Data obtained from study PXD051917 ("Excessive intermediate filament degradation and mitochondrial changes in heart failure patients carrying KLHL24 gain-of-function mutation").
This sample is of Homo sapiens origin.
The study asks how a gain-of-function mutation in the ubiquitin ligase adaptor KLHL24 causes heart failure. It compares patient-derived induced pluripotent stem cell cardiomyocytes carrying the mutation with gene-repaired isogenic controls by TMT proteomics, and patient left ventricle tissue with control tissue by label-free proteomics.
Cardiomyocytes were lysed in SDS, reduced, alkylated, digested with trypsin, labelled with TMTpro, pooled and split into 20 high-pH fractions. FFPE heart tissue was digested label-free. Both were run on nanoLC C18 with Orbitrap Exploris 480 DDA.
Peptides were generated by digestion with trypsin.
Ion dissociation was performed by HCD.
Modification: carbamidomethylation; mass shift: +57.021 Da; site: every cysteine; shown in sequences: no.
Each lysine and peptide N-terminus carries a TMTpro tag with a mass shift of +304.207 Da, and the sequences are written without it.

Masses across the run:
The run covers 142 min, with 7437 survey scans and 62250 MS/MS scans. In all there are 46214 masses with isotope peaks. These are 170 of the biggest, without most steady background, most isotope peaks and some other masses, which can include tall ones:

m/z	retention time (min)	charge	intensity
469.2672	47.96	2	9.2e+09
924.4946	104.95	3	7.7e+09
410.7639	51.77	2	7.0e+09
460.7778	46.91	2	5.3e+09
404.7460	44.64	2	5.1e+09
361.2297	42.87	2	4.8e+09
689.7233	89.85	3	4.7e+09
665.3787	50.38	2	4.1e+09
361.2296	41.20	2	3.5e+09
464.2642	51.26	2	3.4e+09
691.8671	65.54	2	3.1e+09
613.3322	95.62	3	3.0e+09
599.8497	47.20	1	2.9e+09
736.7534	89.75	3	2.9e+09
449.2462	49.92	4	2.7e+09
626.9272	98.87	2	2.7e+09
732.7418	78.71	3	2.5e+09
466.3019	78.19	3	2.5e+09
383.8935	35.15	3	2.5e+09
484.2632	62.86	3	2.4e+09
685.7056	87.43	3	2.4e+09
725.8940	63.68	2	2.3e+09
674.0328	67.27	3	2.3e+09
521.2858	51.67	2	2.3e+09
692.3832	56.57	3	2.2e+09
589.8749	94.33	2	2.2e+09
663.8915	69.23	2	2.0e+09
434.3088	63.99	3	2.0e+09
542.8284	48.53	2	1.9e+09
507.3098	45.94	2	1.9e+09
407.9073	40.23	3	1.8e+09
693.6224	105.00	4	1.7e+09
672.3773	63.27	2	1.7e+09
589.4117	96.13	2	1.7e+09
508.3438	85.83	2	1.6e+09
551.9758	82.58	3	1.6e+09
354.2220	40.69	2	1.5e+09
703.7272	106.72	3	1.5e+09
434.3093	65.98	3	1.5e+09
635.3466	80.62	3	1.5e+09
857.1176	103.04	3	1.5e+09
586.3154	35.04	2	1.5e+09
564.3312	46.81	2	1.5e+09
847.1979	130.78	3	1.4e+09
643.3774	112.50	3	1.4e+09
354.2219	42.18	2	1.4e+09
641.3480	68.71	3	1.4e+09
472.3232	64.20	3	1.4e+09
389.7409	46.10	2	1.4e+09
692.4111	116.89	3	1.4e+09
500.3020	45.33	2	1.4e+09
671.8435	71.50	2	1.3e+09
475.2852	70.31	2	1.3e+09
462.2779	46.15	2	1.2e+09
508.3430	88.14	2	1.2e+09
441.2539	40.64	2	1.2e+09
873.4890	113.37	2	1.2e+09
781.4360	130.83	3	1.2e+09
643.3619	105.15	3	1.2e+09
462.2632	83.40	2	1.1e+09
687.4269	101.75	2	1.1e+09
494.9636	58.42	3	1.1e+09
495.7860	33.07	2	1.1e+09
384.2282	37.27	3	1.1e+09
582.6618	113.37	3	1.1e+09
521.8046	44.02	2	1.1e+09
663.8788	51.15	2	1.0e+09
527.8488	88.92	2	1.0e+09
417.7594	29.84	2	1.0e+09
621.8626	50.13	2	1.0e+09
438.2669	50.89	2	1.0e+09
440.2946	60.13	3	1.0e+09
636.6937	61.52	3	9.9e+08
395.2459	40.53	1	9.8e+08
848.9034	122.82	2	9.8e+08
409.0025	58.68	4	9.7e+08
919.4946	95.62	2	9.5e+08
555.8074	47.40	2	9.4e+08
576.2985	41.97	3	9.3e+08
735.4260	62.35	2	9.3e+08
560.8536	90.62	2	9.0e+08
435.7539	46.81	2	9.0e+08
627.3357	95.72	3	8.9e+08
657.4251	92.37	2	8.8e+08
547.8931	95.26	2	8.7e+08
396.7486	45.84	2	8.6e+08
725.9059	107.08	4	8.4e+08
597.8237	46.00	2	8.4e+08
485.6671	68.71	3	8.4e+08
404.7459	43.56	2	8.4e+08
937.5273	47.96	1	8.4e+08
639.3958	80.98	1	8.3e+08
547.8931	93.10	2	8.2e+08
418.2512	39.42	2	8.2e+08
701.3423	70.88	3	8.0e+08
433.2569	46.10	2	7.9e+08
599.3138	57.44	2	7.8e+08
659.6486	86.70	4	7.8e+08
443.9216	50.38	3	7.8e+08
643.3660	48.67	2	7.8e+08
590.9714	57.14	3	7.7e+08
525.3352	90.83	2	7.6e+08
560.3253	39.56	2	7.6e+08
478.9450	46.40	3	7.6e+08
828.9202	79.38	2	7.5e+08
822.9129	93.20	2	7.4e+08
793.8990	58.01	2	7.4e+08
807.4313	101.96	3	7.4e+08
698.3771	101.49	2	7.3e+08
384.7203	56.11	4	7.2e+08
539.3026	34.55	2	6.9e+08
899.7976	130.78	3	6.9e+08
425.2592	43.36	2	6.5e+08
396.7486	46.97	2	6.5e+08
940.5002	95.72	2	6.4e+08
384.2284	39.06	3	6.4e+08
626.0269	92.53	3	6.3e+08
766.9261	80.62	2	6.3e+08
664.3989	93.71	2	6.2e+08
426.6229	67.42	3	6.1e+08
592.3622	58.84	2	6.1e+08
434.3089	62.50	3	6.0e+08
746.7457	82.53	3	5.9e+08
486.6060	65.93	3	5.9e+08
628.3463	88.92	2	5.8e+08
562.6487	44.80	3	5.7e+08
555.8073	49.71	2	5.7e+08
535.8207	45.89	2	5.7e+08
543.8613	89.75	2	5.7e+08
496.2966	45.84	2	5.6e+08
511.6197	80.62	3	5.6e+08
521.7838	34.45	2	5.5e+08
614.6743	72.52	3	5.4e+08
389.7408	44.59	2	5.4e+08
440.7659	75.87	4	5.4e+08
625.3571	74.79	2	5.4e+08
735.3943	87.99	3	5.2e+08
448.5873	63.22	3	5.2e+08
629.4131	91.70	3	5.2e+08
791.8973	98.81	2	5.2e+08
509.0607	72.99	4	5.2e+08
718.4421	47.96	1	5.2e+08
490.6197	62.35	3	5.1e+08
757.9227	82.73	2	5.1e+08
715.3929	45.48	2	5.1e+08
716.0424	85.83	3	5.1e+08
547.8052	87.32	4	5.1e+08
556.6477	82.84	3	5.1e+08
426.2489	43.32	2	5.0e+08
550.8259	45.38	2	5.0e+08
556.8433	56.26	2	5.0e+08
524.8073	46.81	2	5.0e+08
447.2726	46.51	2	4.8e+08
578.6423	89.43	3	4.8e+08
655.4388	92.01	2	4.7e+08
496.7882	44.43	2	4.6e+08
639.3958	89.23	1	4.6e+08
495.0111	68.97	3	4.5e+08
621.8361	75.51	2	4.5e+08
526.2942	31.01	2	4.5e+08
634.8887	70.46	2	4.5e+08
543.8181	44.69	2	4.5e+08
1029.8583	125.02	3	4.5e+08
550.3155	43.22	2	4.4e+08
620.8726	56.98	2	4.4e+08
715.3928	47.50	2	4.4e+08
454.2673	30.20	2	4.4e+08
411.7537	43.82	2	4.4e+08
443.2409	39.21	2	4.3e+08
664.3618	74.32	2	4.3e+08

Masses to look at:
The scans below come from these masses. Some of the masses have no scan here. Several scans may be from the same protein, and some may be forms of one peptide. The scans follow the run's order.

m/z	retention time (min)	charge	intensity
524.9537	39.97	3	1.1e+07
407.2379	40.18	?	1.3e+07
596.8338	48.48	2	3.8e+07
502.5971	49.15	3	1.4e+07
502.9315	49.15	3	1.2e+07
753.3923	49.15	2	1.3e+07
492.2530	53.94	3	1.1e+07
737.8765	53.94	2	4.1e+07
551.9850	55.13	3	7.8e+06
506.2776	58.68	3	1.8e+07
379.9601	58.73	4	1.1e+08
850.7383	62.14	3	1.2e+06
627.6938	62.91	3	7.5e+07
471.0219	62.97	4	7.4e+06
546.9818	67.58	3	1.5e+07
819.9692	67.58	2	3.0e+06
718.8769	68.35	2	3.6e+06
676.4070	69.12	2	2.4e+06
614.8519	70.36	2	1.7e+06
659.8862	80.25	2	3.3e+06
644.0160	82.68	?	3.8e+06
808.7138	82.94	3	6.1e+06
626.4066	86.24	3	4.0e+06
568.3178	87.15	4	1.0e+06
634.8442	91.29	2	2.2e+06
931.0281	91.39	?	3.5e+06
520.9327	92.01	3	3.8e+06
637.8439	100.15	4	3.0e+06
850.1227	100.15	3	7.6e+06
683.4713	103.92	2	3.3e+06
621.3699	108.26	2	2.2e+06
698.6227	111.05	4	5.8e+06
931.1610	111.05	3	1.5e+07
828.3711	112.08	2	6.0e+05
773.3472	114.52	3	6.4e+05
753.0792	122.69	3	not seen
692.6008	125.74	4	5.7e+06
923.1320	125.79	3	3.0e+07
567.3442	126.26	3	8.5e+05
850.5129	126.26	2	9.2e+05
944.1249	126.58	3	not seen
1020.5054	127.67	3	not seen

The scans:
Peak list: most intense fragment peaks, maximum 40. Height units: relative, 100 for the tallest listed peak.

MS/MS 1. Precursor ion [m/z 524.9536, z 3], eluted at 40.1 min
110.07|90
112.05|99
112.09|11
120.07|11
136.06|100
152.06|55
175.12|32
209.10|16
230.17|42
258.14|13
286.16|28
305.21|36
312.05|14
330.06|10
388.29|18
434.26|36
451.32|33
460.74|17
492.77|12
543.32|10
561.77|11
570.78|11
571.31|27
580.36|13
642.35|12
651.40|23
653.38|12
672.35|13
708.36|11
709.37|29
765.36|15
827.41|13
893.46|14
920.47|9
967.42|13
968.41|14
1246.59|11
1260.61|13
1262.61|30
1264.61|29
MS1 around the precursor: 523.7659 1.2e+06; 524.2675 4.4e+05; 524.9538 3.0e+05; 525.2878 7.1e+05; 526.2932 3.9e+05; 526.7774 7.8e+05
Interpretation: GRSEADSDK
P(correct): 0.85
Other candidates: none
Source protein: Desmoplakin (DSP, P15924)
Annotated peaks:
  112.09 Imm-R-NH3
  305.21 intact tag
  451.32 y(1)
  460.74 b(6)²⁺
  561.77 b(8)²⁺
  653.38 y(3)
  920.47 b(6)

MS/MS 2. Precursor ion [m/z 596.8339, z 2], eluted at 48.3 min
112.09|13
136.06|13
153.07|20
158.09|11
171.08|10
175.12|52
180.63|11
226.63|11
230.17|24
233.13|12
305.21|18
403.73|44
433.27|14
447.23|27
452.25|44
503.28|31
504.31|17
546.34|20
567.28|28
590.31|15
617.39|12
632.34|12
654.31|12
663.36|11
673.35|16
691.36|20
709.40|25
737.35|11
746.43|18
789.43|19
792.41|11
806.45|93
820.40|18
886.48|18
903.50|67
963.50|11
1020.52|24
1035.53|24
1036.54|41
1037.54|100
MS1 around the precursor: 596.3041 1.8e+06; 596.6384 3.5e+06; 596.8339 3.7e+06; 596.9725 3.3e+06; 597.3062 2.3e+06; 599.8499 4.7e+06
Interpretation: QALEASNR
P(correct): 0.99
Other candidates: none
Source protein: Desmoplakin (DSP, P15924)
Annotated peaks:
  112.09 Imm-R-NH3
  158.09 y(1)-NH3
  175.12 y(1)
  305.21 intact tag
  433.27 b(1)
  447.23 y(4)
  504.31 b(2)
  617.39 b(3)
  746.43 b(4)

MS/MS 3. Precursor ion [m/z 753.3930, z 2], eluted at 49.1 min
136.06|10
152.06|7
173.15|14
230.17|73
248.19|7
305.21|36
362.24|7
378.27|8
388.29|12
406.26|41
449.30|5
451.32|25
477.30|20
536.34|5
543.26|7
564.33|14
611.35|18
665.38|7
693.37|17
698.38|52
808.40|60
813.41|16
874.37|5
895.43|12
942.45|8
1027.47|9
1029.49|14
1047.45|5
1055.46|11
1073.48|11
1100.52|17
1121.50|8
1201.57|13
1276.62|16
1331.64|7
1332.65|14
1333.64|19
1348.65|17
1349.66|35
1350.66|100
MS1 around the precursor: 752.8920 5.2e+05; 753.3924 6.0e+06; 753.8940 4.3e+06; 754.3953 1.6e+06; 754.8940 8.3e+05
Interpretation: TASEDSCK
P(correct): 0.99
Other candidates: none
Source protein: Desmoplakin (DSP, P15924)
Annotated peaks:
  305.21 intact tag
  378.27 a(1)
  406.26 b(1)
  449.30 a(2)
  451.32 y(1)
  477.30 b(2)
  536.34 a(3)
  564.33 b(3)
  611.35 y(2)
  665.38 a(4)
  693.37 b(4)
  698.38 y(3)
  808.40 b(5)
  813.41 y(4)
  895.43 b(6)
  942.45 y(5)
  1027.47 a(7)
  1029.49 y(6)
  1055.46 b(7)
  1100.52 y(7)

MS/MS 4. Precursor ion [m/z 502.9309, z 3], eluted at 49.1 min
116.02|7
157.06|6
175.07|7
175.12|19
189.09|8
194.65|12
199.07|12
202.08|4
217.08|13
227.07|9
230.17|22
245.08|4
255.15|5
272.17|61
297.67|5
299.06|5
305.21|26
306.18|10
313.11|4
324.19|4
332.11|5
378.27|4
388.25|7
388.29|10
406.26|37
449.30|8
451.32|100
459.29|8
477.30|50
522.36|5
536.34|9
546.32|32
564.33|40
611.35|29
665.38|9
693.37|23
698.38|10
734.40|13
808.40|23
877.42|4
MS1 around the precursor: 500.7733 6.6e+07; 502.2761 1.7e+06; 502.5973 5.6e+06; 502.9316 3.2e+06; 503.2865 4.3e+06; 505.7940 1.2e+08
Interpretation: TASEDSCK as its M+1 isotope
P(correct): 0.99
Other candidates: none
Source protein: Desmoplakin (DSP, P15924)
Annotated peaks:
  189.09 int. SE-CO
  199.07 int. SE-H2O
  217.08 int. SE
  227.07 int. ED-H2O
  245.08 int. ED
  297.67 y(2)-NH3²⁺
  305.21 intact tag
  306.18 y(2)²⁺
  332.11 int. SED
  378.27 a(1)
  406.26 b(1)
  449.30 a(2)
  451.32 y(1)
  459.29 b(2)-H2O
  477.30 b(2)
  536.34 a(3)
  546.32 b(3)-H2O
  564.33 b(3)
  611.35 y(2)
  665.38 a(4)
  693.37 b(4)
  698.38 y(3)
  808.40 b(5)
  877.42 b(6)-H2O

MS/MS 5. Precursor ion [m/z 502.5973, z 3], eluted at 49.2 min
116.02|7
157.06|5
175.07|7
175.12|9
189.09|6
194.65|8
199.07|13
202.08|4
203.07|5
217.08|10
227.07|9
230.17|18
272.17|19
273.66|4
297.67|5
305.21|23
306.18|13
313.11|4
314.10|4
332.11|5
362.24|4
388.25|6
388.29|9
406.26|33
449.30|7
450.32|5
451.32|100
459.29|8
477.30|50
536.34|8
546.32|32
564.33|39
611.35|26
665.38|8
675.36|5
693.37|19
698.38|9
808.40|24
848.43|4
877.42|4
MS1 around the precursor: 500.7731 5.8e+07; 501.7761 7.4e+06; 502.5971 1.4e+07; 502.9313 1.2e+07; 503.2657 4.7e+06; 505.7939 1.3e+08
The same neutral mass as scan 3, at another charge and at about the same time. Shared peaks include that scan's b(1), b(2), b(3), b(4), b(5), y(1), y(2) and y(3).
Interpretation: TASEDSCK
P(correct): 0.99
Other candidates: none
Source protein: Desmoplakin (DSP, P15924)
Annotated peaks:
  175.07 int. DS-CO
  189.09 int. SE-CO
  199.07 int. SE-H2O
  203.07 int. DS
  217.08 int. SE
  297.67 y(2)-NH3²⁺
  305.21 intact tag
  306.18 y(2)²⁺
  314.10 int. SED-H2O
  332.11 int. SED
  406.26 b(1)
  449.30 a(2)
  451.32 y(1)
  459.29 b(2)-H2O
  477.30 b(2)
  536.34 a(3)
  546.32 b(3)-H2O
  564.33 b(3)
  611.35 y(2)
  665.38 a(4)
  675.36 b(4)-H2O
  693.37 b(4)
  698.38 y(3)
  808.40 b(5)
  877.42 b(6)-H2O

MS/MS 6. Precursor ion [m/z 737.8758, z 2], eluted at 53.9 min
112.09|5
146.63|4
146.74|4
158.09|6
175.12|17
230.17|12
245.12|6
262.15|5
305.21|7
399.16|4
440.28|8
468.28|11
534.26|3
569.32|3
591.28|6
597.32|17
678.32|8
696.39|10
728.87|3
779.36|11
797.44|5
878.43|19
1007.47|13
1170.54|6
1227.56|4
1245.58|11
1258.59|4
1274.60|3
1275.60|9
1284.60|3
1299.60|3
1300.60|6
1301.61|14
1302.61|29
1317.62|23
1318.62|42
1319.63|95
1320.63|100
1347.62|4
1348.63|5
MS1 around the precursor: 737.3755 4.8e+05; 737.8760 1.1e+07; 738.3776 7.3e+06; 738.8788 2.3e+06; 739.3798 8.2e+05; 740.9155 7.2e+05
Interpretation: YEVTSGGGGTSR
P(correct): 0.99
Other candidates: none
Source protein: Desmoplakin (DSP, P15924)
Annotated peaks:
  112.09 Imm-R-NH3
  158.09 y(1)-NH3
  175.12 y(1)
  245.12 y(2)-NH3
  262.15 y(2)
  305.21 intact tag
  440.28 a(1)
  468.28 b(1)
  534.26 y(6)
  569.32 a(2)
  591.28 y(7)
  597.32 b(2)
  678.32 y(8)
  696.39 b(3)
  728.87 precursor-H2O²⁺
  779.36 y(9)
  797.44 b(4)
  878.43 y(10)
  1007.47 y(11)

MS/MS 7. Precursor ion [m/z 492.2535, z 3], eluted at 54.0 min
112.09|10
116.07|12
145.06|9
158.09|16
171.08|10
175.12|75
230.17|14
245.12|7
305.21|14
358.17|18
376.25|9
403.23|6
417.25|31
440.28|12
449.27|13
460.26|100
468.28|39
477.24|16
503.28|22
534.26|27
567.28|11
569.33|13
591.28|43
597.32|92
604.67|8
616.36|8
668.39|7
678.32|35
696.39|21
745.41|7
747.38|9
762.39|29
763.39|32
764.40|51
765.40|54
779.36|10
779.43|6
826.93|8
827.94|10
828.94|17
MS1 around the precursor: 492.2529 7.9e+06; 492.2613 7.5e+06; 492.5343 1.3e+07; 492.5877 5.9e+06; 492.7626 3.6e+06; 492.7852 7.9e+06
Same neutral mass as scan 6, in a different charge state and at about the same time. Recurring here: scan 6's b(1), b(2), b(3), y(1), y(6), y(7), y(8) and y(9).
Interpretation: YEVTSGGGGTSR
P(correct): 0.99
Other candidates: none
Source protein: Desmoplakin (DSP, P15924)
Annotated peaks:
  112.09 Imm-R-NH3
  145.06 int. SG
  158.09 y(1)-NH3
  175.12 y(1)
  245.12 y(2)-NH3
  305.21 intact tag
  440.28 a(1)
  468.28 b(1)
  477.24 y(5)
  534.26 y(6)
  569.33 a(2)
  591.28 y(7)
  597.32 b(2)
  668.39 a(3)
  678.32 y(8)
  696.39 b(3)
  779.36 y(9)
  779.43 b(4)-H2O

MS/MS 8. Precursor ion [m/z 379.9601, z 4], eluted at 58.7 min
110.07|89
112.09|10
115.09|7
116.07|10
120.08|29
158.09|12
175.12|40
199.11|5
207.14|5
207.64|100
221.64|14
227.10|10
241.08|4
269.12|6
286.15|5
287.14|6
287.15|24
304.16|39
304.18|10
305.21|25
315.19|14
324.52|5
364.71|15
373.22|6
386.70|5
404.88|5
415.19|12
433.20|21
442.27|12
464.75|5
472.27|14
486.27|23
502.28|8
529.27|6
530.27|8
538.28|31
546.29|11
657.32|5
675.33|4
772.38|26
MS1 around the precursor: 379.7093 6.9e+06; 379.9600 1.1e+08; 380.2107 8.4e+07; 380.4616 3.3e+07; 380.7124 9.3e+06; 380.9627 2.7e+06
Interpretation: HFRPELEER
P(correct): 0.99
Other candidates: none
Source protein: NADH dehydrogenase [ubiquinone] flavoprotein 1, mitochondrial (NDUFV1, P49821)
Annotated peaks:
  110.07 Imm-H
  112.09 Imm-R-NH3
  120.08 Imm-F
  158.09 y(1)-NH3
  175.12 y(1)
  199.11 int. PE-CO
  221.64 b(1)²⁺
  227.10 int. PE
  286.15 y(2)-H2O
  287.14 y(2)-NH3
  304.16 y(2)
  304.18 int. FR
  305.21 intact tag
  324.52 b(5)³⁺
  364.71 b(3)-NH3²⁺
  373.22 b(3)²⁺
  386.70 y(6)²⁺
  415.19 y(3)-H2O
  433.20 y(3)
  442.27 b(1)
  464.75 y(7)²⁺
  486.27 b(5)²⁺
  529.27 y(8)-H2O²⁺
  530.27 int. FRPE
  538.28 y(8)²⁺
  546.29 y(4)
  657.32 y(5)-H2O
  675.33 y(5)
  772.38 y(6)

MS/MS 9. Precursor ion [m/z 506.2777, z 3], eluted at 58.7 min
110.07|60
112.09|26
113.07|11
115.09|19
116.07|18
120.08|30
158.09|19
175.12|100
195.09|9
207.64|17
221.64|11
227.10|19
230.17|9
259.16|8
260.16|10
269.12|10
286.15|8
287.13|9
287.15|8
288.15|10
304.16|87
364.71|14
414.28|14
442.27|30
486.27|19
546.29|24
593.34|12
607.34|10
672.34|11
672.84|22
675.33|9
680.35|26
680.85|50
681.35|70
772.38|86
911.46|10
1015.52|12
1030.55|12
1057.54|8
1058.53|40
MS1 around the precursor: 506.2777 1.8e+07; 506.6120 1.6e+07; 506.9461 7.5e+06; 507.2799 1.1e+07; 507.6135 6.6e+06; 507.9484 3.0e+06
Same neutral mass as scan 8, at another charge and at about the same time. The peaks in common include scan 8's b(1), b(1)²⁺, b(5)²⁺, y(1), y(2), y(4), y(5) and y(6).
Interpretation: HFRPELEER
P(correct): 0.99
Other candidates: none
Source protein: NADH dehydrogenase [ubiquinone] flavoprotein 1, mitochondrial (NDUFV1, P49821)
Annotated peaks:
  110.07 Imm-H
  112.09 Imm-R-NH3
  120.08 Imm-F
  158.09 y(1)-NH3
  175.12 y(1)
  221.64 b(1)²⁺
  227.10 int. PE
  286.15 y(2)-H2O
  287.13 y(2)-NH3
  304.16 y(2)
  364.71 b(3)-NH3²⁺
  414.28 a(1)
  442.27 b(1)
  486.27 b(5)²⁺
  546.29 y(4)
  607.34 b(7)²⁺
  675.33 y(5)
  772.38 y(6)
  911.46 y(7)-NH3
  1057.54 y(8)-H2O
  1058.53 y(8)-NH3

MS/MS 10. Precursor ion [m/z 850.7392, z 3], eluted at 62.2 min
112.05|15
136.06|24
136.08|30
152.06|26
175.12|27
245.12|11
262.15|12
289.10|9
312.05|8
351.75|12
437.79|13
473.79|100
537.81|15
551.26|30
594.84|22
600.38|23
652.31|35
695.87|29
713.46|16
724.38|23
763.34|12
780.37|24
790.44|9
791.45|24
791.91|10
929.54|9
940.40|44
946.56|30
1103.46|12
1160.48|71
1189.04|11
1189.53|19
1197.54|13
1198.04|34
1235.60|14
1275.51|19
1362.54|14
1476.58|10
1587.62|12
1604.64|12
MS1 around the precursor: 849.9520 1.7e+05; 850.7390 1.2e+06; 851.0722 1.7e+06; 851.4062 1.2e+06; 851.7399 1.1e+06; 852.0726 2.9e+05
Interpretation: RGVITDQNSDGYCQTGTMSR
P(correct): 0.99
Other candidates: none
Source protein: Desmoplakin (DSP, P15924)
Annotated peaks:
  136.08 Imm-Y
  175.12 y(1)
  245.12 y(2)-NH3
  262.15 y(2)
  289.10 int. CQ
  473.79 b(6)²⁺
  537.81 b(7)²⁺
  551.26 y(5)
  594.84 b(8)²⁺
  600.38 b(3)-NH3
  652.31 y(6)
  695.87 b(10)²⁺
  713.46 b(4)-NH3
  724.38 b(11)²⁺
  763.34 y(7)-NH3
  780.37 y(7)
  929.54 b(6)-NH3
  940.40 y(8)
  946.56 b(6)
  1103.46 y(9)
  1160.48 y(10)
  1275.51 y(11)
  1362.54 y(12)
  1476.58 y(13)
  1587.62 y(14)-NH3
  1604.64 y(14)

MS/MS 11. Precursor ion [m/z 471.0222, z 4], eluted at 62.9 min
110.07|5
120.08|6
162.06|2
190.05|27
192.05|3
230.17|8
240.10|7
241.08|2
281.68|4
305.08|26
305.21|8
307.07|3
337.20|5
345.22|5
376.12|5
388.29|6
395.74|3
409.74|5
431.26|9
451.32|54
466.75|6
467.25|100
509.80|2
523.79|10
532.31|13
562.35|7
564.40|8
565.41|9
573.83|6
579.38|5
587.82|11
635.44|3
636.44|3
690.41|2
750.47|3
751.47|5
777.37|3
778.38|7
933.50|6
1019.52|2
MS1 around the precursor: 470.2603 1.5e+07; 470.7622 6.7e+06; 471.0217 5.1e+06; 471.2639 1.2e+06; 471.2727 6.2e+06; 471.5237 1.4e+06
Interpretation: RVEEDIQQQK
P(correct): 0.99
Other candidates: none
Source protein: Desmoplakin (DSP, P15924)
Annotated peaks:
  281.68 y(2)-NH3²⁺
  305.21 intact tag
  345.22 b(3)²⁺
  409.74 b(4)²⁺
  451.32 y(1)
  467.25 b(5)²⁺
  523.79 b(6)²⁺
  532.31 y(6)²⁺
  562.35 y(2)-NH3
  579.38 y(2)
  587.82 b(7)²⁺
  690.41 y(3)-NH3
  933.50 b(5)

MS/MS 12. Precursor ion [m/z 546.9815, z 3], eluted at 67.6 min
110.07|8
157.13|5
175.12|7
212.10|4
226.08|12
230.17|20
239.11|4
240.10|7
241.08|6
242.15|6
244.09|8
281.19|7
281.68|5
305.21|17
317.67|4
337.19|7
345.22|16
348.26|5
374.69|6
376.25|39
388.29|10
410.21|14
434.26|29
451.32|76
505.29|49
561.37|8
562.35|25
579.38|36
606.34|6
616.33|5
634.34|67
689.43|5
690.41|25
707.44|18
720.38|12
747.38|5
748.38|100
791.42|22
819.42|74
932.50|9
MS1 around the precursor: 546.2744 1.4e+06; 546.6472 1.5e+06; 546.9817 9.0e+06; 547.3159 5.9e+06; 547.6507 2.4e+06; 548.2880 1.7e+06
Interpretation: AEENALQQK
P(correct): 0.99
Other candidates: none
Source protein: Desmoplakin (DSP, P15924)
Annotated peaks:
  226.08 int. EN-H2O
  242.15 int. LQ
  244.09 int. EN
  281.68 y(2)-NH3²⁺
  305.21 intact tag
  348.26 a(1)
  376.25 b(1)
  451.32 y(1)
  505.29 b(2)
  561.37 y(2)-H2O
  562.35 y(2)-NH3
  579.38 y(2)
  606.34 a(3)
  616.33 b(3)-H2O
  634.34 b(3)
  689.43 y(3)-H2O
  690.41 y(3)-NH3
  707.44 y(3)
  720.38 a(4)
  748.38 b(4)
  791.42 a(5)
  819.42 b(5)
  932.50 b(6)

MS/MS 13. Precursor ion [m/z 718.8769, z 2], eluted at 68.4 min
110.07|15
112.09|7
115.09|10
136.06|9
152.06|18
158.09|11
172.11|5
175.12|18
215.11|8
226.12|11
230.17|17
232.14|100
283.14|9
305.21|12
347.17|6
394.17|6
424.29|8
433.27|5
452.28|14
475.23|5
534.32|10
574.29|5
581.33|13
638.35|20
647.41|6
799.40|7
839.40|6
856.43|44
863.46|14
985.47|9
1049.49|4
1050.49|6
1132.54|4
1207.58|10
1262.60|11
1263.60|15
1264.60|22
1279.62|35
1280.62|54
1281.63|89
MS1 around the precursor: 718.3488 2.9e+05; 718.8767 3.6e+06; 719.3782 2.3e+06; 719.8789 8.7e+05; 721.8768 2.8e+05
Interpretation: FEGPQVQDGR
P(correct): 0.99
Other candidates: none
Source protein: Galactosylgalactosylxylosylprotein 3-beta-glucuronosyltransferase 3 (B3GAT3, O94766)
Annotated peaks:
  112.09 Imm-R-NH3
  158.09 y(1)-NH3
  175.12 y(1)
  215.11 y(2)-NH3
  226.12 int. PQ
  232.14 y(2)
  283.14 int. GPQ
  305.21 intact tag
  347.17 y(3)
  424.29 a(1)
  452.28 b(1)
  475.23 y(4)
  574.29 y(5)
  581.33 b(2)
  638.35 b(3)
  799.40 y(7)
  839.40 y(8)-NH3
  856.43 y(8)
  863.46 b(5)
  985.47 y(9)

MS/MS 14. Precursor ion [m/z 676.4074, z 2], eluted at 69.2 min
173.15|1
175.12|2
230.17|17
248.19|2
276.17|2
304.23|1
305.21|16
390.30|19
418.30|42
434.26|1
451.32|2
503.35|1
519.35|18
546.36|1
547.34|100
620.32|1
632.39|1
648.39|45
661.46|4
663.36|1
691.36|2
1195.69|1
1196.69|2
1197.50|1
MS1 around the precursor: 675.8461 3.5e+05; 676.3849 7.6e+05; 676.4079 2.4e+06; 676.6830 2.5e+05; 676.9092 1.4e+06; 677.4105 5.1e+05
Interpretation: EEGAPLK
P(correct): 0.90
Other candidates: none
Source protein: Polyhomeotic-like protein 2 (PHC2, Q8IXK0)
Annotated peaks:
  305.21 intact tag
  434.26 b(1)
  451.32 y(1)
  620.32 b(3)
  661.46 y(3)
  663.36 a(4)
  691.36 b(4)

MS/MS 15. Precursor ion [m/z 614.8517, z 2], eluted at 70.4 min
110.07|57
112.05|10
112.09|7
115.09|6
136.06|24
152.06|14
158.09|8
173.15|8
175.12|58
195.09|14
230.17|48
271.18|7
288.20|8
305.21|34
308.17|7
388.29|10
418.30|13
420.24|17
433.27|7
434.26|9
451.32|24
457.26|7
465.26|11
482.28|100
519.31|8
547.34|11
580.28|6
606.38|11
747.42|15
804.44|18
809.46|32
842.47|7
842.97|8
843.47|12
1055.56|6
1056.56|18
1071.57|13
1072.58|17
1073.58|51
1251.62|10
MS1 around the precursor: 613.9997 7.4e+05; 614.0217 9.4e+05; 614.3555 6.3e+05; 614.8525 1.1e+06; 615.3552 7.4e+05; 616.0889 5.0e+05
Interpretation: DVLDGHLR
P(correct): 0.99
Other candidates: none
Source protein: Desmoplakin (DSP, P15924)
Annotated peaks:
  110.07 Imm-H
  112.09 Imm-R-NH3
  158.09 y(1)-NH3
  175.12 y(1)
  195.09 int. GH
  271.18 y(2)-NH3
  288.20 y(2)
  305.21 intact tag
  308.17 int. GHL
  420.24 b(1)
  465.26 y(4)-NH3
  482.28 y(4)
  519.31 b(2)
  580.28 y(5)-NH3
  747.42 b(4)
  804.44 b(5)
  809.46 y(7)

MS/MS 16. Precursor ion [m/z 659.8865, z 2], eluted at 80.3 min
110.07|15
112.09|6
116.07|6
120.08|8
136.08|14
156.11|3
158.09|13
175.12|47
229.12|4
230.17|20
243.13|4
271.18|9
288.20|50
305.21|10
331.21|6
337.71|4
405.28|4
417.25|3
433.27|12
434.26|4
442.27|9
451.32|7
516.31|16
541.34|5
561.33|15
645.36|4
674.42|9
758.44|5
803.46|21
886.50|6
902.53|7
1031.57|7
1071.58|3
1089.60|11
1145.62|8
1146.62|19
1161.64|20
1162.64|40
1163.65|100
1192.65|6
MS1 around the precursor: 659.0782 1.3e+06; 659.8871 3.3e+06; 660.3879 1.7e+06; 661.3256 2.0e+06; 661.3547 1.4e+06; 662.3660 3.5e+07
Interpretation: QQLEVELR
P(correct): 0.99
Other candidates: none
Source protein: Desmoplakin (DSP, P15924)
Annotated peaks:
  112.09 Imm-R-NH3
  158.09 y(1)-NH3
  175.12 y(1)
  229.12 int. EV
  243.13 int. LE
  271.18 y(2)-NH3
  288.20 y(2)
  305.21 intact tag
  405.28 a(1)
  417.25 y(3)
  433.27 b(1)
  516.31 y(4)
  561.33 b(2)
  645.36 y(5)
  674.42 b(3)
  758.44 y(6)
  803.46 b(4)
  886.50 y(7)
  902.53 b(5)
  1031.57 b(6)

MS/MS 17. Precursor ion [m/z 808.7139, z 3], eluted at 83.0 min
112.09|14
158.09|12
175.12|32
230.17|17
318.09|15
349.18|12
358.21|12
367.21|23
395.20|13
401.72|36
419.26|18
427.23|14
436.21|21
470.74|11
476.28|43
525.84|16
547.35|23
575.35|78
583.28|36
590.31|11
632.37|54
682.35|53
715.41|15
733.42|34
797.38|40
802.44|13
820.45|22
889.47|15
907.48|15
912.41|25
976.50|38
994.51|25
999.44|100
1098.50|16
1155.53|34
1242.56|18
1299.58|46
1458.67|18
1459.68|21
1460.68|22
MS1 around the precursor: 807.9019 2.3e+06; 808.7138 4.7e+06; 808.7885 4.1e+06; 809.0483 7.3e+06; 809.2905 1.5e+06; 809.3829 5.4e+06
Interpretation: NGVGTSSSMGSGVSDDVFSSSR
P(correct): 0.99
Other candidates: none
Source protein: Desmoplakin (DSP, P15924)
Annotated peaks:
  112.09 Imm-R-NH3
  158.09 y(1)-NH3
  175.12 y(1)
  318.09 int. SDD
  349.18 y(3)
  419.26 b(1)
  436.21 y(4)
  476.28 b(2)
  547.35 a(3)
  575.35 b(3)
  583.28 y(5)
  632.37 b(4)
  682.35 y(6)
  715.41 b(5)-H2O
  733.42 b(5)
  797.38 y(7)
  802.44 b(6)-H2O
  820.45 b(6)
  889.47 b(7)-H2O
  907.48 b(7)
  912.41 y(8)
  976.50 b(8)-H2O
  994.51 b(8)
  999.44 y(9)
  1098.50 y(10)
  1155.53 y(11)
  1242.56 y(12)
  1299.58 y(13)

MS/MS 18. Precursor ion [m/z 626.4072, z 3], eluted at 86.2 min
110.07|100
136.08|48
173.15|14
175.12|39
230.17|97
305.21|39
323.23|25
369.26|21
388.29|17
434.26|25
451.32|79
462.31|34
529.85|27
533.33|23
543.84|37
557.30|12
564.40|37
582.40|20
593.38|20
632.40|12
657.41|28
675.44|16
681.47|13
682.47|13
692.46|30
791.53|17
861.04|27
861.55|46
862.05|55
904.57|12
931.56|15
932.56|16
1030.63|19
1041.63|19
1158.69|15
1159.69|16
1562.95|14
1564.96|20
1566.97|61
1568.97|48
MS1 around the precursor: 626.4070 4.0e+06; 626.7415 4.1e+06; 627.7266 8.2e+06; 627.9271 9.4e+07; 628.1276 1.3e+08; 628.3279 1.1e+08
Interpretation: KVSYVQLK
P(correct): 0.99
Other candidates: none
Source protein: Desmoplakin (DSP, P15924)
Annotated peaks:
  136.08 Imm-Y
  305.21 intact tag
  369.26 b(1)²⁺
  451.32 y(1)
  462.31 b(3)²⁺
  543.84 b(4)²⁺
  564.40 y(2)
  593.38 b(5)²⁺
  657.41 b(6)²⁺
  675.44 y(3)-NH3
  692.46 y(3)
  791.53 y(4)
  1041.63 y(6)

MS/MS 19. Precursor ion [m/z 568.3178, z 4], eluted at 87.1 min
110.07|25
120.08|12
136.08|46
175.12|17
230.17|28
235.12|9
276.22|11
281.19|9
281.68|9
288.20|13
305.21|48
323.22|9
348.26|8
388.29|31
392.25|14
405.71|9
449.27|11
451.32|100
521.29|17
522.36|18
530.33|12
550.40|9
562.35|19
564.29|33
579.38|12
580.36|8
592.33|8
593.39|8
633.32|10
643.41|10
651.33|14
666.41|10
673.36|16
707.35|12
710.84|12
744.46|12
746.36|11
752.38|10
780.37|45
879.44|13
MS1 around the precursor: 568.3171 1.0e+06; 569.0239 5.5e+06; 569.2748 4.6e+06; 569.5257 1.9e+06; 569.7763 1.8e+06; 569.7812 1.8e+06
Interpretation: SEADSDKNATILELR
P(correct): 0.99
Other candidates: none
Source protein: Desmoplakin (DSP, P15924)
Annotated peaks:
  175.12 y(1)
  288.20 y(2)
  305.21 intact tag
  392.25 b(1)
  521.29 b(2)
  530.33 y(4)
  592.33 b(3)
  643.41 y(5)
  707.35 b(4)
  744.46 y(6)

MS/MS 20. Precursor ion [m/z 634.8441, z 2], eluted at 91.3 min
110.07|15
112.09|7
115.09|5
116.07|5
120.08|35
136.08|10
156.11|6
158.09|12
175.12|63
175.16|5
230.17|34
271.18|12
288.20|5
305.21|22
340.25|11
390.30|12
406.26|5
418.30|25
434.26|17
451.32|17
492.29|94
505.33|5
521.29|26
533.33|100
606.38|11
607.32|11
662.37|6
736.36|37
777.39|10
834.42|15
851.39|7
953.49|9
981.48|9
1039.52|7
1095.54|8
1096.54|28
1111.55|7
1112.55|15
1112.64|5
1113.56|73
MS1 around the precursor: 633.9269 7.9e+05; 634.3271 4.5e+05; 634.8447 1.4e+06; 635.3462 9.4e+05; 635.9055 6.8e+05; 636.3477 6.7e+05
Interpretation: LDEDGFLR
P(correct): 0.99
Other candidates: none
Source protein: Teneurin-3 (TENM3, Q9P273)
Annotated peaks:
  112.09 Imm-R-NH3
  120.08 Imm-F
  158.09 y(1)-NH3
  175.12 y(1)
  271.18 y(2)-NH3
  288.20 y(2)
  305.21 intact tag
  390.30 a(1)
  418.30 b(1)
  492.29 y(4)
  505.33 a(2)
  533.33 b(2)
  607.32 y(5)
  662.37 b(3)
  736.36 y(6)
  777.39 b(4)
  834.42 b(5)
  851.39 y(7)
  953.49 a(6)
  981.48 b(6)

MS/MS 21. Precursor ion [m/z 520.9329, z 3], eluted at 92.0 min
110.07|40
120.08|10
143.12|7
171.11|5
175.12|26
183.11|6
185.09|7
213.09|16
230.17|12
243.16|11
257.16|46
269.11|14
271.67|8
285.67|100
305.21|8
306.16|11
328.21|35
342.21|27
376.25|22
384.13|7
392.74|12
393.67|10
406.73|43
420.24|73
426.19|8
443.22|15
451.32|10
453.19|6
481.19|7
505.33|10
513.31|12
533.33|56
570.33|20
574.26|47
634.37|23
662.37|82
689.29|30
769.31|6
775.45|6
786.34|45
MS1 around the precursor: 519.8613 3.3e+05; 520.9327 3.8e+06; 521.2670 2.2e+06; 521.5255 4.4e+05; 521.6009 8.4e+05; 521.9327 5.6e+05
Interpretation: DLELPDMHMR
P(correct): 0.99
Other candidates: none
Source protein: Polyhomeotic-like protein 2 (PHC2, Q8IXK0)
Annotated peaks:
  110.07 Imm-H
  175.12 y(1)
  185.09 int. PD-CO
  213.09 int. PD
  269.11 int. MH
  305.21 intact tag
  306.16 y(2)
  384.13 int. DMH
  393.67 y(6)²⁺
  420.24 b(1)
  426.19 y(3)-NH3
  443.22 y(3)
  481.19 int. PDMH
  505.33 a(2)
  533.33 b(2)
  574.26 y(4)
  634.37 a(3)
  662.37 b(3)
  689.29 y(5)
  769.31 y(6)-NH3
  775.45 b(4)
  786.34 y(6)

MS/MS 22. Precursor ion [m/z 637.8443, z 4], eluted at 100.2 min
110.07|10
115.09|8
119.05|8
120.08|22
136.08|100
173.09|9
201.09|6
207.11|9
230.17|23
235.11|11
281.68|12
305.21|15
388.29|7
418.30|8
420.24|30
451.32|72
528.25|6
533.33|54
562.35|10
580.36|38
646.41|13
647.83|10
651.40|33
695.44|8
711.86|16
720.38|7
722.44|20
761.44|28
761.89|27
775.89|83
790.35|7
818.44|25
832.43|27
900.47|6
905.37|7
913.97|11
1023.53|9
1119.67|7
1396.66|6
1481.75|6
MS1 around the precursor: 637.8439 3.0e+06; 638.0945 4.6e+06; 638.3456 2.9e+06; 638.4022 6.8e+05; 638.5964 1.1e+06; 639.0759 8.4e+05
Interpretation: DLIDFDDRQQIYAAEK
P(correct): 0.99
Other candidates: none
Source protein: Desmoplakin (DSP, P15924)
Annotated peaks:
  120.08 Imm-F
  136.08 Imm-Y
  173.09 int. AE-CO
  201.09 int. AE
  207.11 int. YA-CO
  235.11 int. YA
  281.68 y(2)-H2O²⁺
  305.21 intact tag
  420.24 b(1)
  451.32 y(1)
  528.25 int. DRQQ
  533.33 b(2)
  562.35 y(2)-H2O
  580.36 y(2)
  646.41 b(3)
  647.83 b(8)²⁺
  651.40 y(3)
  711.86 b(9)²⁺
  722.44 y(4)
  761.44 b(4)
  775.89 b(10)²⁺
  832.43 b(11)²⁺
  913.97 b(12)²⁺
  1023.53 b(6)

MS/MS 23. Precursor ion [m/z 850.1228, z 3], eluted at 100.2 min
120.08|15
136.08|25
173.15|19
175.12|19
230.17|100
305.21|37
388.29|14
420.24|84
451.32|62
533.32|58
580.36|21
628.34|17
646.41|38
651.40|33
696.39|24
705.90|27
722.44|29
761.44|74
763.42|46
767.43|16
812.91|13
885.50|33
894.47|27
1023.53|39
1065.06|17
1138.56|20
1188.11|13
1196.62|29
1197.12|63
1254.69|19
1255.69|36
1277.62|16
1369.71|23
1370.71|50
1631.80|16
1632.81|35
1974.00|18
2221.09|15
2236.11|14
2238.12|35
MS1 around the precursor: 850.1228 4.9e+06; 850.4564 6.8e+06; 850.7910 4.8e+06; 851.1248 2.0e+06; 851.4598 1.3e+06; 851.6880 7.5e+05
The same neutral mass as scan 22, at another charge and at about the same time. The peaks in common include scan 22's b(2), b(3), b(4), b(6), y(1), y(2), y(3) and y(4).
Interpretation: DLIDFDDRQQIYAAEK
P(correct): 0.99
Other candidates: none
Source protein: Desmoplakin (DSP, P15924)
Annotated peaks:
  120.08 Imm-F
  136.08 Imm-Y
  305.21 intact tag
  420.24 b(1)
  451.32 y(1)
  533.32 b(2)
  580.36 y(2)
  646.41 b(3)
  651.40 y(3)
  705.90 y(9)²⁺
  722.44 y(4)
  761.44 b(4)
  763.42 y(10)²⁺
  885.50 y(5)
  894.47 y(12)²⁺
  1023.53 b(6)
  1065.06 y(15)²⁺
  1138.56 b(7)

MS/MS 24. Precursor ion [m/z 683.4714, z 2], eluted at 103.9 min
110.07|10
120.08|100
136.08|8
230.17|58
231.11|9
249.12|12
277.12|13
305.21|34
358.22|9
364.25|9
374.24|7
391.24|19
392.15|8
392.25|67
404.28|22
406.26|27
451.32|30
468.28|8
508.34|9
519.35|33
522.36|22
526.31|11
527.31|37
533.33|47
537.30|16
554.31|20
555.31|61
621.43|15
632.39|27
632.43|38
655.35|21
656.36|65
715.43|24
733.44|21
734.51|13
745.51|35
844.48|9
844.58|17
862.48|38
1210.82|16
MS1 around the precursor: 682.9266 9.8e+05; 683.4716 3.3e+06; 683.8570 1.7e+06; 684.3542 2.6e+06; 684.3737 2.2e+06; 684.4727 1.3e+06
Interpretation: TLILVAK
P(correct): 0.99
Other candidates: none
Source protein: Ras GTPase-activating protein 1 (RASA1, P20936)
Annotated peaks:
  305.21 intact tag
  406.26 b(1)
  451.32 y(1)
  519.35 b(2)
  522.36 y(2)
  621.43 y(3)
  632.43 b(3)
  734.51 y(4)
  745.51 b(4)
  844.58 b(5)

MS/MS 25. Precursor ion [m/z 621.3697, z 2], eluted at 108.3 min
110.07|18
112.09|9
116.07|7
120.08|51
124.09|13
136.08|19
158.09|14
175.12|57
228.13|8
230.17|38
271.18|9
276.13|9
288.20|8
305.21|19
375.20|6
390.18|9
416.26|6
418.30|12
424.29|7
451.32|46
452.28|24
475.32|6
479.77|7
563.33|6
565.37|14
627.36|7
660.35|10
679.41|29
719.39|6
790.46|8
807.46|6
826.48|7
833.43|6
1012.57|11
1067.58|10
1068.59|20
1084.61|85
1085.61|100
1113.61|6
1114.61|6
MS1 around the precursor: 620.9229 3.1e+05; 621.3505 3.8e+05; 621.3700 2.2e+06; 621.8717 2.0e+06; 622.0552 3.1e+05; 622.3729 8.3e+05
Interpretation: FINFQLR
P(correct): 0.99
Other candidates: none
Source protein: Translocating chain-associated membrane protein 1 (TRAM1, Q15629)
Annotated peaks:
  112.09 Imm-R-NH3
  120.08 Imm-F
  158.09 y(1)-NH3
  175.12 y(1)
  271.18 y(2)-NH3
  288.20 y(2)
  305.21 intact tag
  375.20 int. INF
  390.18 int. NFQ
  416.26 y(3)
  424.29 a(1)
  452.28 b(1)
  563.33 y(4)
  565.37 b(2)
  660.35 y(5)-NH3
  679.41 b(3)
  790.46 y(6)
  826.48 b(4)

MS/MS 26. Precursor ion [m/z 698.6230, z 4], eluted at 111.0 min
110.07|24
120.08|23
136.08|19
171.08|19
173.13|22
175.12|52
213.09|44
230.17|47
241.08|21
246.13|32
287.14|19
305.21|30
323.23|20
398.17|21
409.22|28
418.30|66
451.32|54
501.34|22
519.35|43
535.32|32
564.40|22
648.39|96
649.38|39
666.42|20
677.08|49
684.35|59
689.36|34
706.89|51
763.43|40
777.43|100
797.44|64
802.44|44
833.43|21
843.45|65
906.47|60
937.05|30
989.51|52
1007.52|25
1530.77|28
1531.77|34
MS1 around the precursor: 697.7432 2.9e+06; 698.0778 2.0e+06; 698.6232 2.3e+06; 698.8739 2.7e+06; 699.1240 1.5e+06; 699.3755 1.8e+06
Interpretation: LTEEETVCLDLDKVEAYR
P(correct): 0.99
Other candidates: none
Source protein: Desmoplakin (DSP, P15924)
Annotated peaks:
  136.08 Imm-Y
  175.12 y(1)
  305.21 intact tag
  409.22 y(3)
  418.30 b(1)
  501.34 b(2)-H2O
  519.35 b(2)
  535.32 y(6)²⁺
  648.39 b(3)
  649.38 y(8)²⁺
  706.89 y(9)²⁺
  763.43 y(10)²⁺
  777.43 b(4)
  843.45 y(11)²⁺
  906.47 b(5)
  989.51 b(6)-H2O
  1007.52 b(6)

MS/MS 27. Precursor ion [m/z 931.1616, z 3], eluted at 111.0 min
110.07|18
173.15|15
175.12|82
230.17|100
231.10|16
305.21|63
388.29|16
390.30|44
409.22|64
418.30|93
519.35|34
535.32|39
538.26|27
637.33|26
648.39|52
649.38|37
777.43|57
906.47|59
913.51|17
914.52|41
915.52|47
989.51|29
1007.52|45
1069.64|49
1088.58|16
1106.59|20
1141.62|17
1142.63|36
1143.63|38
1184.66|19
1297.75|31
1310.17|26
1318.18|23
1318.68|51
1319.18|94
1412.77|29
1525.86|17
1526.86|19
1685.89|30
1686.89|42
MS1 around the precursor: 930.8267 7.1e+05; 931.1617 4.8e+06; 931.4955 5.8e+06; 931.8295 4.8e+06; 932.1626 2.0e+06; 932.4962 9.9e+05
Same neutral mass as scan 26, at another charge and at about the same time. The peaks in common include that scan's b(3), b(4), b(5), b(6), y(1), y(3), y(6)²⁺ and y(8)²⁺.
Interpretation: LTEEETVCLDLDKVEAYR
P(correct): 0.99
Other candidates: none
Source protein: Desmoplakin (DSP, P15924)
Annotated peaks:
  175.12 y(1)
  231.10 int. TE
  305.21 intact tag
  390.30 a(1)
  409.22 y(3)
  418.30 b(1)
  519.35 b(2)
  535.32 y(6)²⁺
  538.26 y(4)
  637.33 y(5)
  648.39 b(3)
  649.38 y(8)²⁺
  777.43 b(4)
  906.47 b(5)
  989.51 b(6)-H2O
  1007.52 b(6)
  1069.64 y(6)
  1088.58 b(7)-H2O
  1106.59 b(7)
  1184.66 y(7)
  1297.75 y(8)
  1412.77 y(9)
  1525.86 y(10)
  1526.86 y(10)+i
  1685.89 y(11)
  1686.89 y(11)+i

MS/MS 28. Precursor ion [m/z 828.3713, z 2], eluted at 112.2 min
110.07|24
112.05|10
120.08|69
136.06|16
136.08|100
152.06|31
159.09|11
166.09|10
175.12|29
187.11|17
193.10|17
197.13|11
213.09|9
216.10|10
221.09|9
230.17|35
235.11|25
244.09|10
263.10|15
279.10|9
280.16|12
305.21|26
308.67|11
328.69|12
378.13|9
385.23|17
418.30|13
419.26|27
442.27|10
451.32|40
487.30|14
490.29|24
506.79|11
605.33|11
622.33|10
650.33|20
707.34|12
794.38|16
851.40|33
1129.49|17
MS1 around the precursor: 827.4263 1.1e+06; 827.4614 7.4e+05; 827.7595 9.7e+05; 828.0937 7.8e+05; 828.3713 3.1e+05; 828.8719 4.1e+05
Interpretation: NACGSGYDFDVF
P(correct): 0.99
Other candidates: none
Source protein: NADH dehydrogenase [ubiquinone] flavoprotein 1, mitochondrial (NDUFV1, P49821)
Annotated peaks:
  120.08 Imm-F
  136.08 Imm-Y
  166.09 y(1)
  193.10 int. GY-CO
  221.09 int. GY
  235.11 int. DF-CO
  263.10 int. DF
  279.10 int. YD
  305.21 intact tag
  378.13 int. DFD
  419.26 b(1)
  490.29 b(2)
  622.33 a(3)
  650.33 b(3)
  707.34 b(4)
  794.38 b(5)
  851.40 b(6)
  1129.49 b(8)

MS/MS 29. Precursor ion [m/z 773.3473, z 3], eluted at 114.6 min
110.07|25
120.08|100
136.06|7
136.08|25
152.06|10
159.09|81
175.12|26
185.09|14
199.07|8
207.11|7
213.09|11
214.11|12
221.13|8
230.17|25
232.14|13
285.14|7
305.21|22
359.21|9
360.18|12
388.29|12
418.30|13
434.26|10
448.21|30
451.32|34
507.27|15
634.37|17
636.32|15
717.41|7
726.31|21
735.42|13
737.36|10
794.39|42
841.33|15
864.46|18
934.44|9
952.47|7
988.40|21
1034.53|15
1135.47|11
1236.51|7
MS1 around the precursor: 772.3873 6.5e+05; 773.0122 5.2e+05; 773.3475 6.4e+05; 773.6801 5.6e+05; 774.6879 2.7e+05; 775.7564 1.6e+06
Interpretation: SDETGWTTFFDYDSEGR as its M+1 isotope
P(correct): 0.99
Other candidates: none
Source protein: Teneurin-3 (TENM3, Q9P273)
Annotated peaks:
  120.08 Imm-F
  136.08 Imm-Y
  159.09 Imm-W
  175.12 y(1)
  232.14 y(2)
  305.21 intact tag
  448.21 y(4)
  507.27 b(2)
  636.32 b(3)
  726.31 y(6)
  737.36 b(4)
  794.39 b(5)
  841.33 y(7)
  988.40 y(8)
  1135.47 y(9)
  1236.51 y(10)

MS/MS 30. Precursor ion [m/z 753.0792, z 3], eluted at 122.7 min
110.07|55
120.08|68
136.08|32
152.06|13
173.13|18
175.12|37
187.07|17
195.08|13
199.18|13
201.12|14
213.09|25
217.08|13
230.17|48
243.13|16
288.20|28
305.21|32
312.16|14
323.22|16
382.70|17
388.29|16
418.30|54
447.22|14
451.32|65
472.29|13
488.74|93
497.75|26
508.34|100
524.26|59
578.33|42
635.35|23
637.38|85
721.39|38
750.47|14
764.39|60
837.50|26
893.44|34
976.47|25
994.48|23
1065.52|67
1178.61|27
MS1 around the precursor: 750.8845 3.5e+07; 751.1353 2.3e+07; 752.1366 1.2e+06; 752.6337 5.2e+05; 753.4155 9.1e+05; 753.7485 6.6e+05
Interpretation: ICGEETALIESIEGK
P(correct): 0.99
Other candidates: none
Source protein: NADH dehydrogenase [ubiquinone] flavoprotein 1, mitochondrial (NDUFV1, P49821)
Annotated peaks:
  173.13 int. SI-CO
  187.07 int. GE
  201.12 int. SI
  217.08 int. ES
  243.13 int. IE
  305.21 intact tag
  418.30 b(1)
  451.32 y(1)
  508.34 y(2)
  578.33 b(2)
  635.35 b(3)
  637.38 y(3)
  750.47 y(4)
  764.39 b(4)
  837.50 y(5)
  893.44 b(5)
  976.47 b(6)-H2O
  994.48 b(6)
  1065.52 b(7)
  1178.61 b(8)

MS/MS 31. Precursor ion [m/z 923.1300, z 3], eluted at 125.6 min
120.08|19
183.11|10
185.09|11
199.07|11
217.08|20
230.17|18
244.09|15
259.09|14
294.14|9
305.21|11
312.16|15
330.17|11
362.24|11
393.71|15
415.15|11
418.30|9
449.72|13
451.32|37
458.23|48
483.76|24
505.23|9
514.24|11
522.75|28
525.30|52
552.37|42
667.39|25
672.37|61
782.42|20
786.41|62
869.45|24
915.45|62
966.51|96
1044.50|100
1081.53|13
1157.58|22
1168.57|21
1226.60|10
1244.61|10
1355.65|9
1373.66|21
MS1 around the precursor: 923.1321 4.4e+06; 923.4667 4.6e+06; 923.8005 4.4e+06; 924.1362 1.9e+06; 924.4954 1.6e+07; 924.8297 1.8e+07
Interpretation: GYFNEELSEILSDPSDDTK
P(correct): 0.99
Other candidates: none
Source protein: Desmoplakin (DSP, P15924)
Annotated peaks:
  120.08 Imm-F
  185.09 int. PS
  199.07 int. SE-H2O
  217.08 int. SE
  244.09 int. NE
  259.09 int. EE
  305.21 intact tag
  312.16 int. ELS-H2O
  330.17 int. ELS
  362.24 b(1)
  415.15 int. DPSD
  451.32 y(1)
  483.76 y(6)²⁺
  525.30 b(2)
  552.37 y(2)
  667.39 y(3)
  672.37 b(3)
  782.42 y(4)
  786.41 b(4)
  869.45 y(5)
  915.45 b(5)
  966.51 y(6)
  1044.50 b(6)
  1081.53 y(7)
  1157.58 b(7)
  1168.57 y(8)
  1226.60 b(8)-H2O
  1244.61 b(8)
  1355.65 b(9)-H2O
  1373.66 b(9)

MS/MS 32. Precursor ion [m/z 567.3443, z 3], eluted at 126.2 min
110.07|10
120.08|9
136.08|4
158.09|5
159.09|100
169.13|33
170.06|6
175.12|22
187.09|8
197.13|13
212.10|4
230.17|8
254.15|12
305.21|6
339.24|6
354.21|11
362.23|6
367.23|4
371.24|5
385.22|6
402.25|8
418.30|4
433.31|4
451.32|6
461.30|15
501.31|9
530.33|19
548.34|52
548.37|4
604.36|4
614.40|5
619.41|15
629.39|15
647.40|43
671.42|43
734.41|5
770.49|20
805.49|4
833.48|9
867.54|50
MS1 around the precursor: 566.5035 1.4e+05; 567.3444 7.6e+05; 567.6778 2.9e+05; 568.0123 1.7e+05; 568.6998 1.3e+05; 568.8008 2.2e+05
Interpretation: GVSVWPVGLVGGLR
P(correct): 0.99
Other candidates: none
Source protein: Galactosylgalactosylxylosylprotein 3-beta-glucuronosyltransferase 3 (B3GAT3, O94766)
Annotated peaks:
  158.09 y(1)-NH3
  159.09 Imm-W
  169.13 int. PV-CO
  175.12 y(1)
  197.13 int. PV
  254.15 int. PVG
  305.21 intact tag
  362.23 b(1)
  367.23 int. PVGL
  385.22 y(4)-NH3
  402.25 y(4)
  433.31 a(2)
  461.30 b(2)
  501.31 y(5)
  530.33 b(3)-H2O
  548.34 b(3)
  614.40 y(6)
  619.41 a(4)
  629.39 b(4)-H2O
  647.40 b(4)
  671.42 y(7)
  770.49 y(8)
  805.49 a(5)
  833.48 b(5)
  867.54 y(9)

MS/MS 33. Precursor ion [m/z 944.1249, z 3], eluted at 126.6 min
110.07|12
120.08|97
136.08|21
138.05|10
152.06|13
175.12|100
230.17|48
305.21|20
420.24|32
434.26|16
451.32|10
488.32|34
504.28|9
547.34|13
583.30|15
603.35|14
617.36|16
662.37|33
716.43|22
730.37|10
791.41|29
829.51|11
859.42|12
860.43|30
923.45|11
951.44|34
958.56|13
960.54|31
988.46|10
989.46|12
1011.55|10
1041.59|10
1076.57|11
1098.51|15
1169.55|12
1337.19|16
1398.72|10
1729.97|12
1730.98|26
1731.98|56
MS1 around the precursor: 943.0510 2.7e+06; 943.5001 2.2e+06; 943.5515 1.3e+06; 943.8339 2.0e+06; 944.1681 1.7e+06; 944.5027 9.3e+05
Interpretation: ELDECFAQANDQM(+15.99)EILDSLIR
P(correct): 0.99
Other candidates: none
Source protein: Desmoplakin (DSP, P15924)
Annotated peaks:
  120.08 Imm-F
  175.12 y(1)
  305.21 intact tag
  434.26 b(1)
  488.32 y(4)
  547.34 b(2)
  603.35 y(5)
  662.37 b(3)
  716.43 y(6)
  791.41 b(4)
  829.51 y(7)
  923.45 a(5)
  951.44 b(5)
  958.56 y(8)
  1041.59 y(9)-CH4SO
  1098.51 b(6)
  1169.55 b(7)
  1398.72 y(12)-CH4SO
Probably co-isolated: DYFEEYGKIDTIEIITDR (3+), giving y(4) 504.28, b(2) 583.30, y(5) 617.36, b(3) 730.37, b(4) 859.42, y(8) 960.54, b(5) 988.46

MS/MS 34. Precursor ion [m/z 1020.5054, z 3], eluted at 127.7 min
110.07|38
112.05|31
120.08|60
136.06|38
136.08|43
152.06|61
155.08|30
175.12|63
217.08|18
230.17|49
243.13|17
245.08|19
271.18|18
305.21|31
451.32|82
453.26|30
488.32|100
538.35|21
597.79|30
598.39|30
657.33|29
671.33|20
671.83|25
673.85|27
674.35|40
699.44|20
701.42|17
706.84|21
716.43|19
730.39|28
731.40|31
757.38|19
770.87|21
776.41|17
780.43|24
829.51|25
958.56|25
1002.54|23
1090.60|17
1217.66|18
Interpretation: SRELDECFAQANDQMEILDSLIR as its M+2 isotope
P(correct): 0.99
Other candidates: none
Source protein: Desmoplakin (DSP, P15924)
Annotated peaks:
  120.08 Imm-F
  175.12 y(1)
  271.18 y(2)-NH3
  305.21 intact tag
  453.26 b(5)²⁺
  488.32 y(4)
  597.79 b(7)²⁺
  671.33 b(8)²⁺
  671.83 b(8)²⁺+i
  706.84 b(9)²⁺
  716.43 y(6)
  770.87 b(10)²⁺
  829.51 y(7)
  958.56 y(8)
  1217.66 y(10)

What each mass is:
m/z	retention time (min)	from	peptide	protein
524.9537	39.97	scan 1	GRSEADSDK	DSP
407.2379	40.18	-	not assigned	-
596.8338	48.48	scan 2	QALEASNR	DSP
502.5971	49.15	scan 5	TASEDSCK	DSP
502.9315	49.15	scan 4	TASEDSCK as its M+1 isotope	DSP
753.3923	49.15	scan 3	TASEDSCK	DSP
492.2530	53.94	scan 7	YEVTSGGGGTSR	DSP
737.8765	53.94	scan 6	YEVTSGGGGTSR	DSP
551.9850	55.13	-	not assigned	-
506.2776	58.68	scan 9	HFRPELEER	NDUFV1
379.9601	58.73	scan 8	HFRPELEER	NDUFV1
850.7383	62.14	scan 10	RGVITDQNSDGYCQTGTMSR	DSP
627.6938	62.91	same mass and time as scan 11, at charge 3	RVEEDIQQQK	DSP
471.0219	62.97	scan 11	RVEEDIQQQK	DSP
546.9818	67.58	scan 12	AEENALQQK	DSP
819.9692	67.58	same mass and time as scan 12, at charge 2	AEENALQQK	DSP
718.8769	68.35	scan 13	FEGPQVQDGR	B3GAT3
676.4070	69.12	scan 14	EEGAPLK	PHC2
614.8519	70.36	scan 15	DVLDGHLR	DSP
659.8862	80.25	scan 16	QQLEVELR	DSP
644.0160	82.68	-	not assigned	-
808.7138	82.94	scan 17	NGVGTSSSMGSGVSDDVFSSSR	DSP
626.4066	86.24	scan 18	KVSYVQLK	DSP
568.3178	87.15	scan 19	SEADSDKNATILELR	DSP
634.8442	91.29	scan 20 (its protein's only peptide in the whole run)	LDEDGFLR	TENM3 (rests on one peptide)
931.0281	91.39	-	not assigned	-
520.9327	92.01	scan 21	DLELPDMHMR	PHC2
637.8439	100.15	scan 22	DLIDFDDRQQIYAAEK	DSP
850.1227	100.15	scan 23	DLIDFDDRQQIYAAEK	DSP
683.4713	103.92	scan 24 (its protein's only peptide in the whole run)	TLILVAK	RASA1 (rests on one peptide)
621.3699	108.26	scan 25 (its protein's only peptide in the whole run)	FINFQLR	TRAM1 (rests on one peptide)
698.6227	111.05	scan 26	LTEEETVCLDLDKVEAYR	DSP
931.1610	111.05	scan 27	LTEEETVCLDLDKVEAYR	DSP
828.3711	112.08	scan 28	NACGSGYDFDVF	NDUFV1
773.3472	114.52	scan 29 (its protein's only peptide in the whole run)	SDETGWTTFFDYDSEGR as its M+1 isotope	TENM3 (rests on one peptide)
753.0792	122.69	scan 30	ICGEETALIESIEGK	NDUFV1
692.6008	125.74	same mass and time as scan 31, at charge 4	GYFNEELSEILSDPSDDTK	DSP
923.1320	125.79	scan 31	GYFNEELSEILSDPSDDTK	DSP
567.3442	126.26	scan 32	GVSVWPVGLVGGLR	B3GAT3
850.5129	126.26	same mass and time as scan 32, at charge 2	GVSVWPVGLVGGLR	B3GAT3
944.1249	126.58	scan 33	ELDECFAQANDQM(+15.99)EILDSLIR	DSP
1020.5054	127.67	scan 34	SRELDECFAQANDQMEILDSLIR as its M+2 isotope	DSP

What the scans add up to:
- Scans 1, 2, 3, 4, 5, 6, 7, 10, 11, 12, 15, 16, 17, 18, 19, 22, 23, 26, 27, 31, 33 and 34: 17 peptides of Desmoplakin (DSP, P15924). These scans cover residues 28-39, 45-64, 104-126, 791-808, 1270-1278, 1425-1434, 1445-1452, 1583-1590, 1638-1645, 1737-1753, 1790-1797, 2076-2091, 2180-2187, 2395-2413 and 2565-2586 of its 2871 residues.
- Scans 8, 9, 28 and 30: 3 peptides of NADH dehydrogenase [ubiquinone] flavoprotein 1, mitochondrial (NDUFV1, P49821). These scans cover residues 185-196, 205-219 and 441-449 of its 464 residues.
- Scans 13 and 32: 2 peptides of Galactosylgalactosylxylosylprotein 3-beta-glucuronosyltransferase 3 (B3GAT3, O94766). These scans cover residues 212-235 of its 335 residues.
- Scans 14 and 21: 2 peptides of Polyhomeotic-like protein 2 (PHC2, Q8IXK0). These scans cover residues 633-639 and 768-777 of its 858 residues.
- Scans 20 and 29: 2 peptides of Teneurin-3 (TENM3, Q9P273). These scans cover residues 1621-1637 and 2191-2198 of its 2699 residues.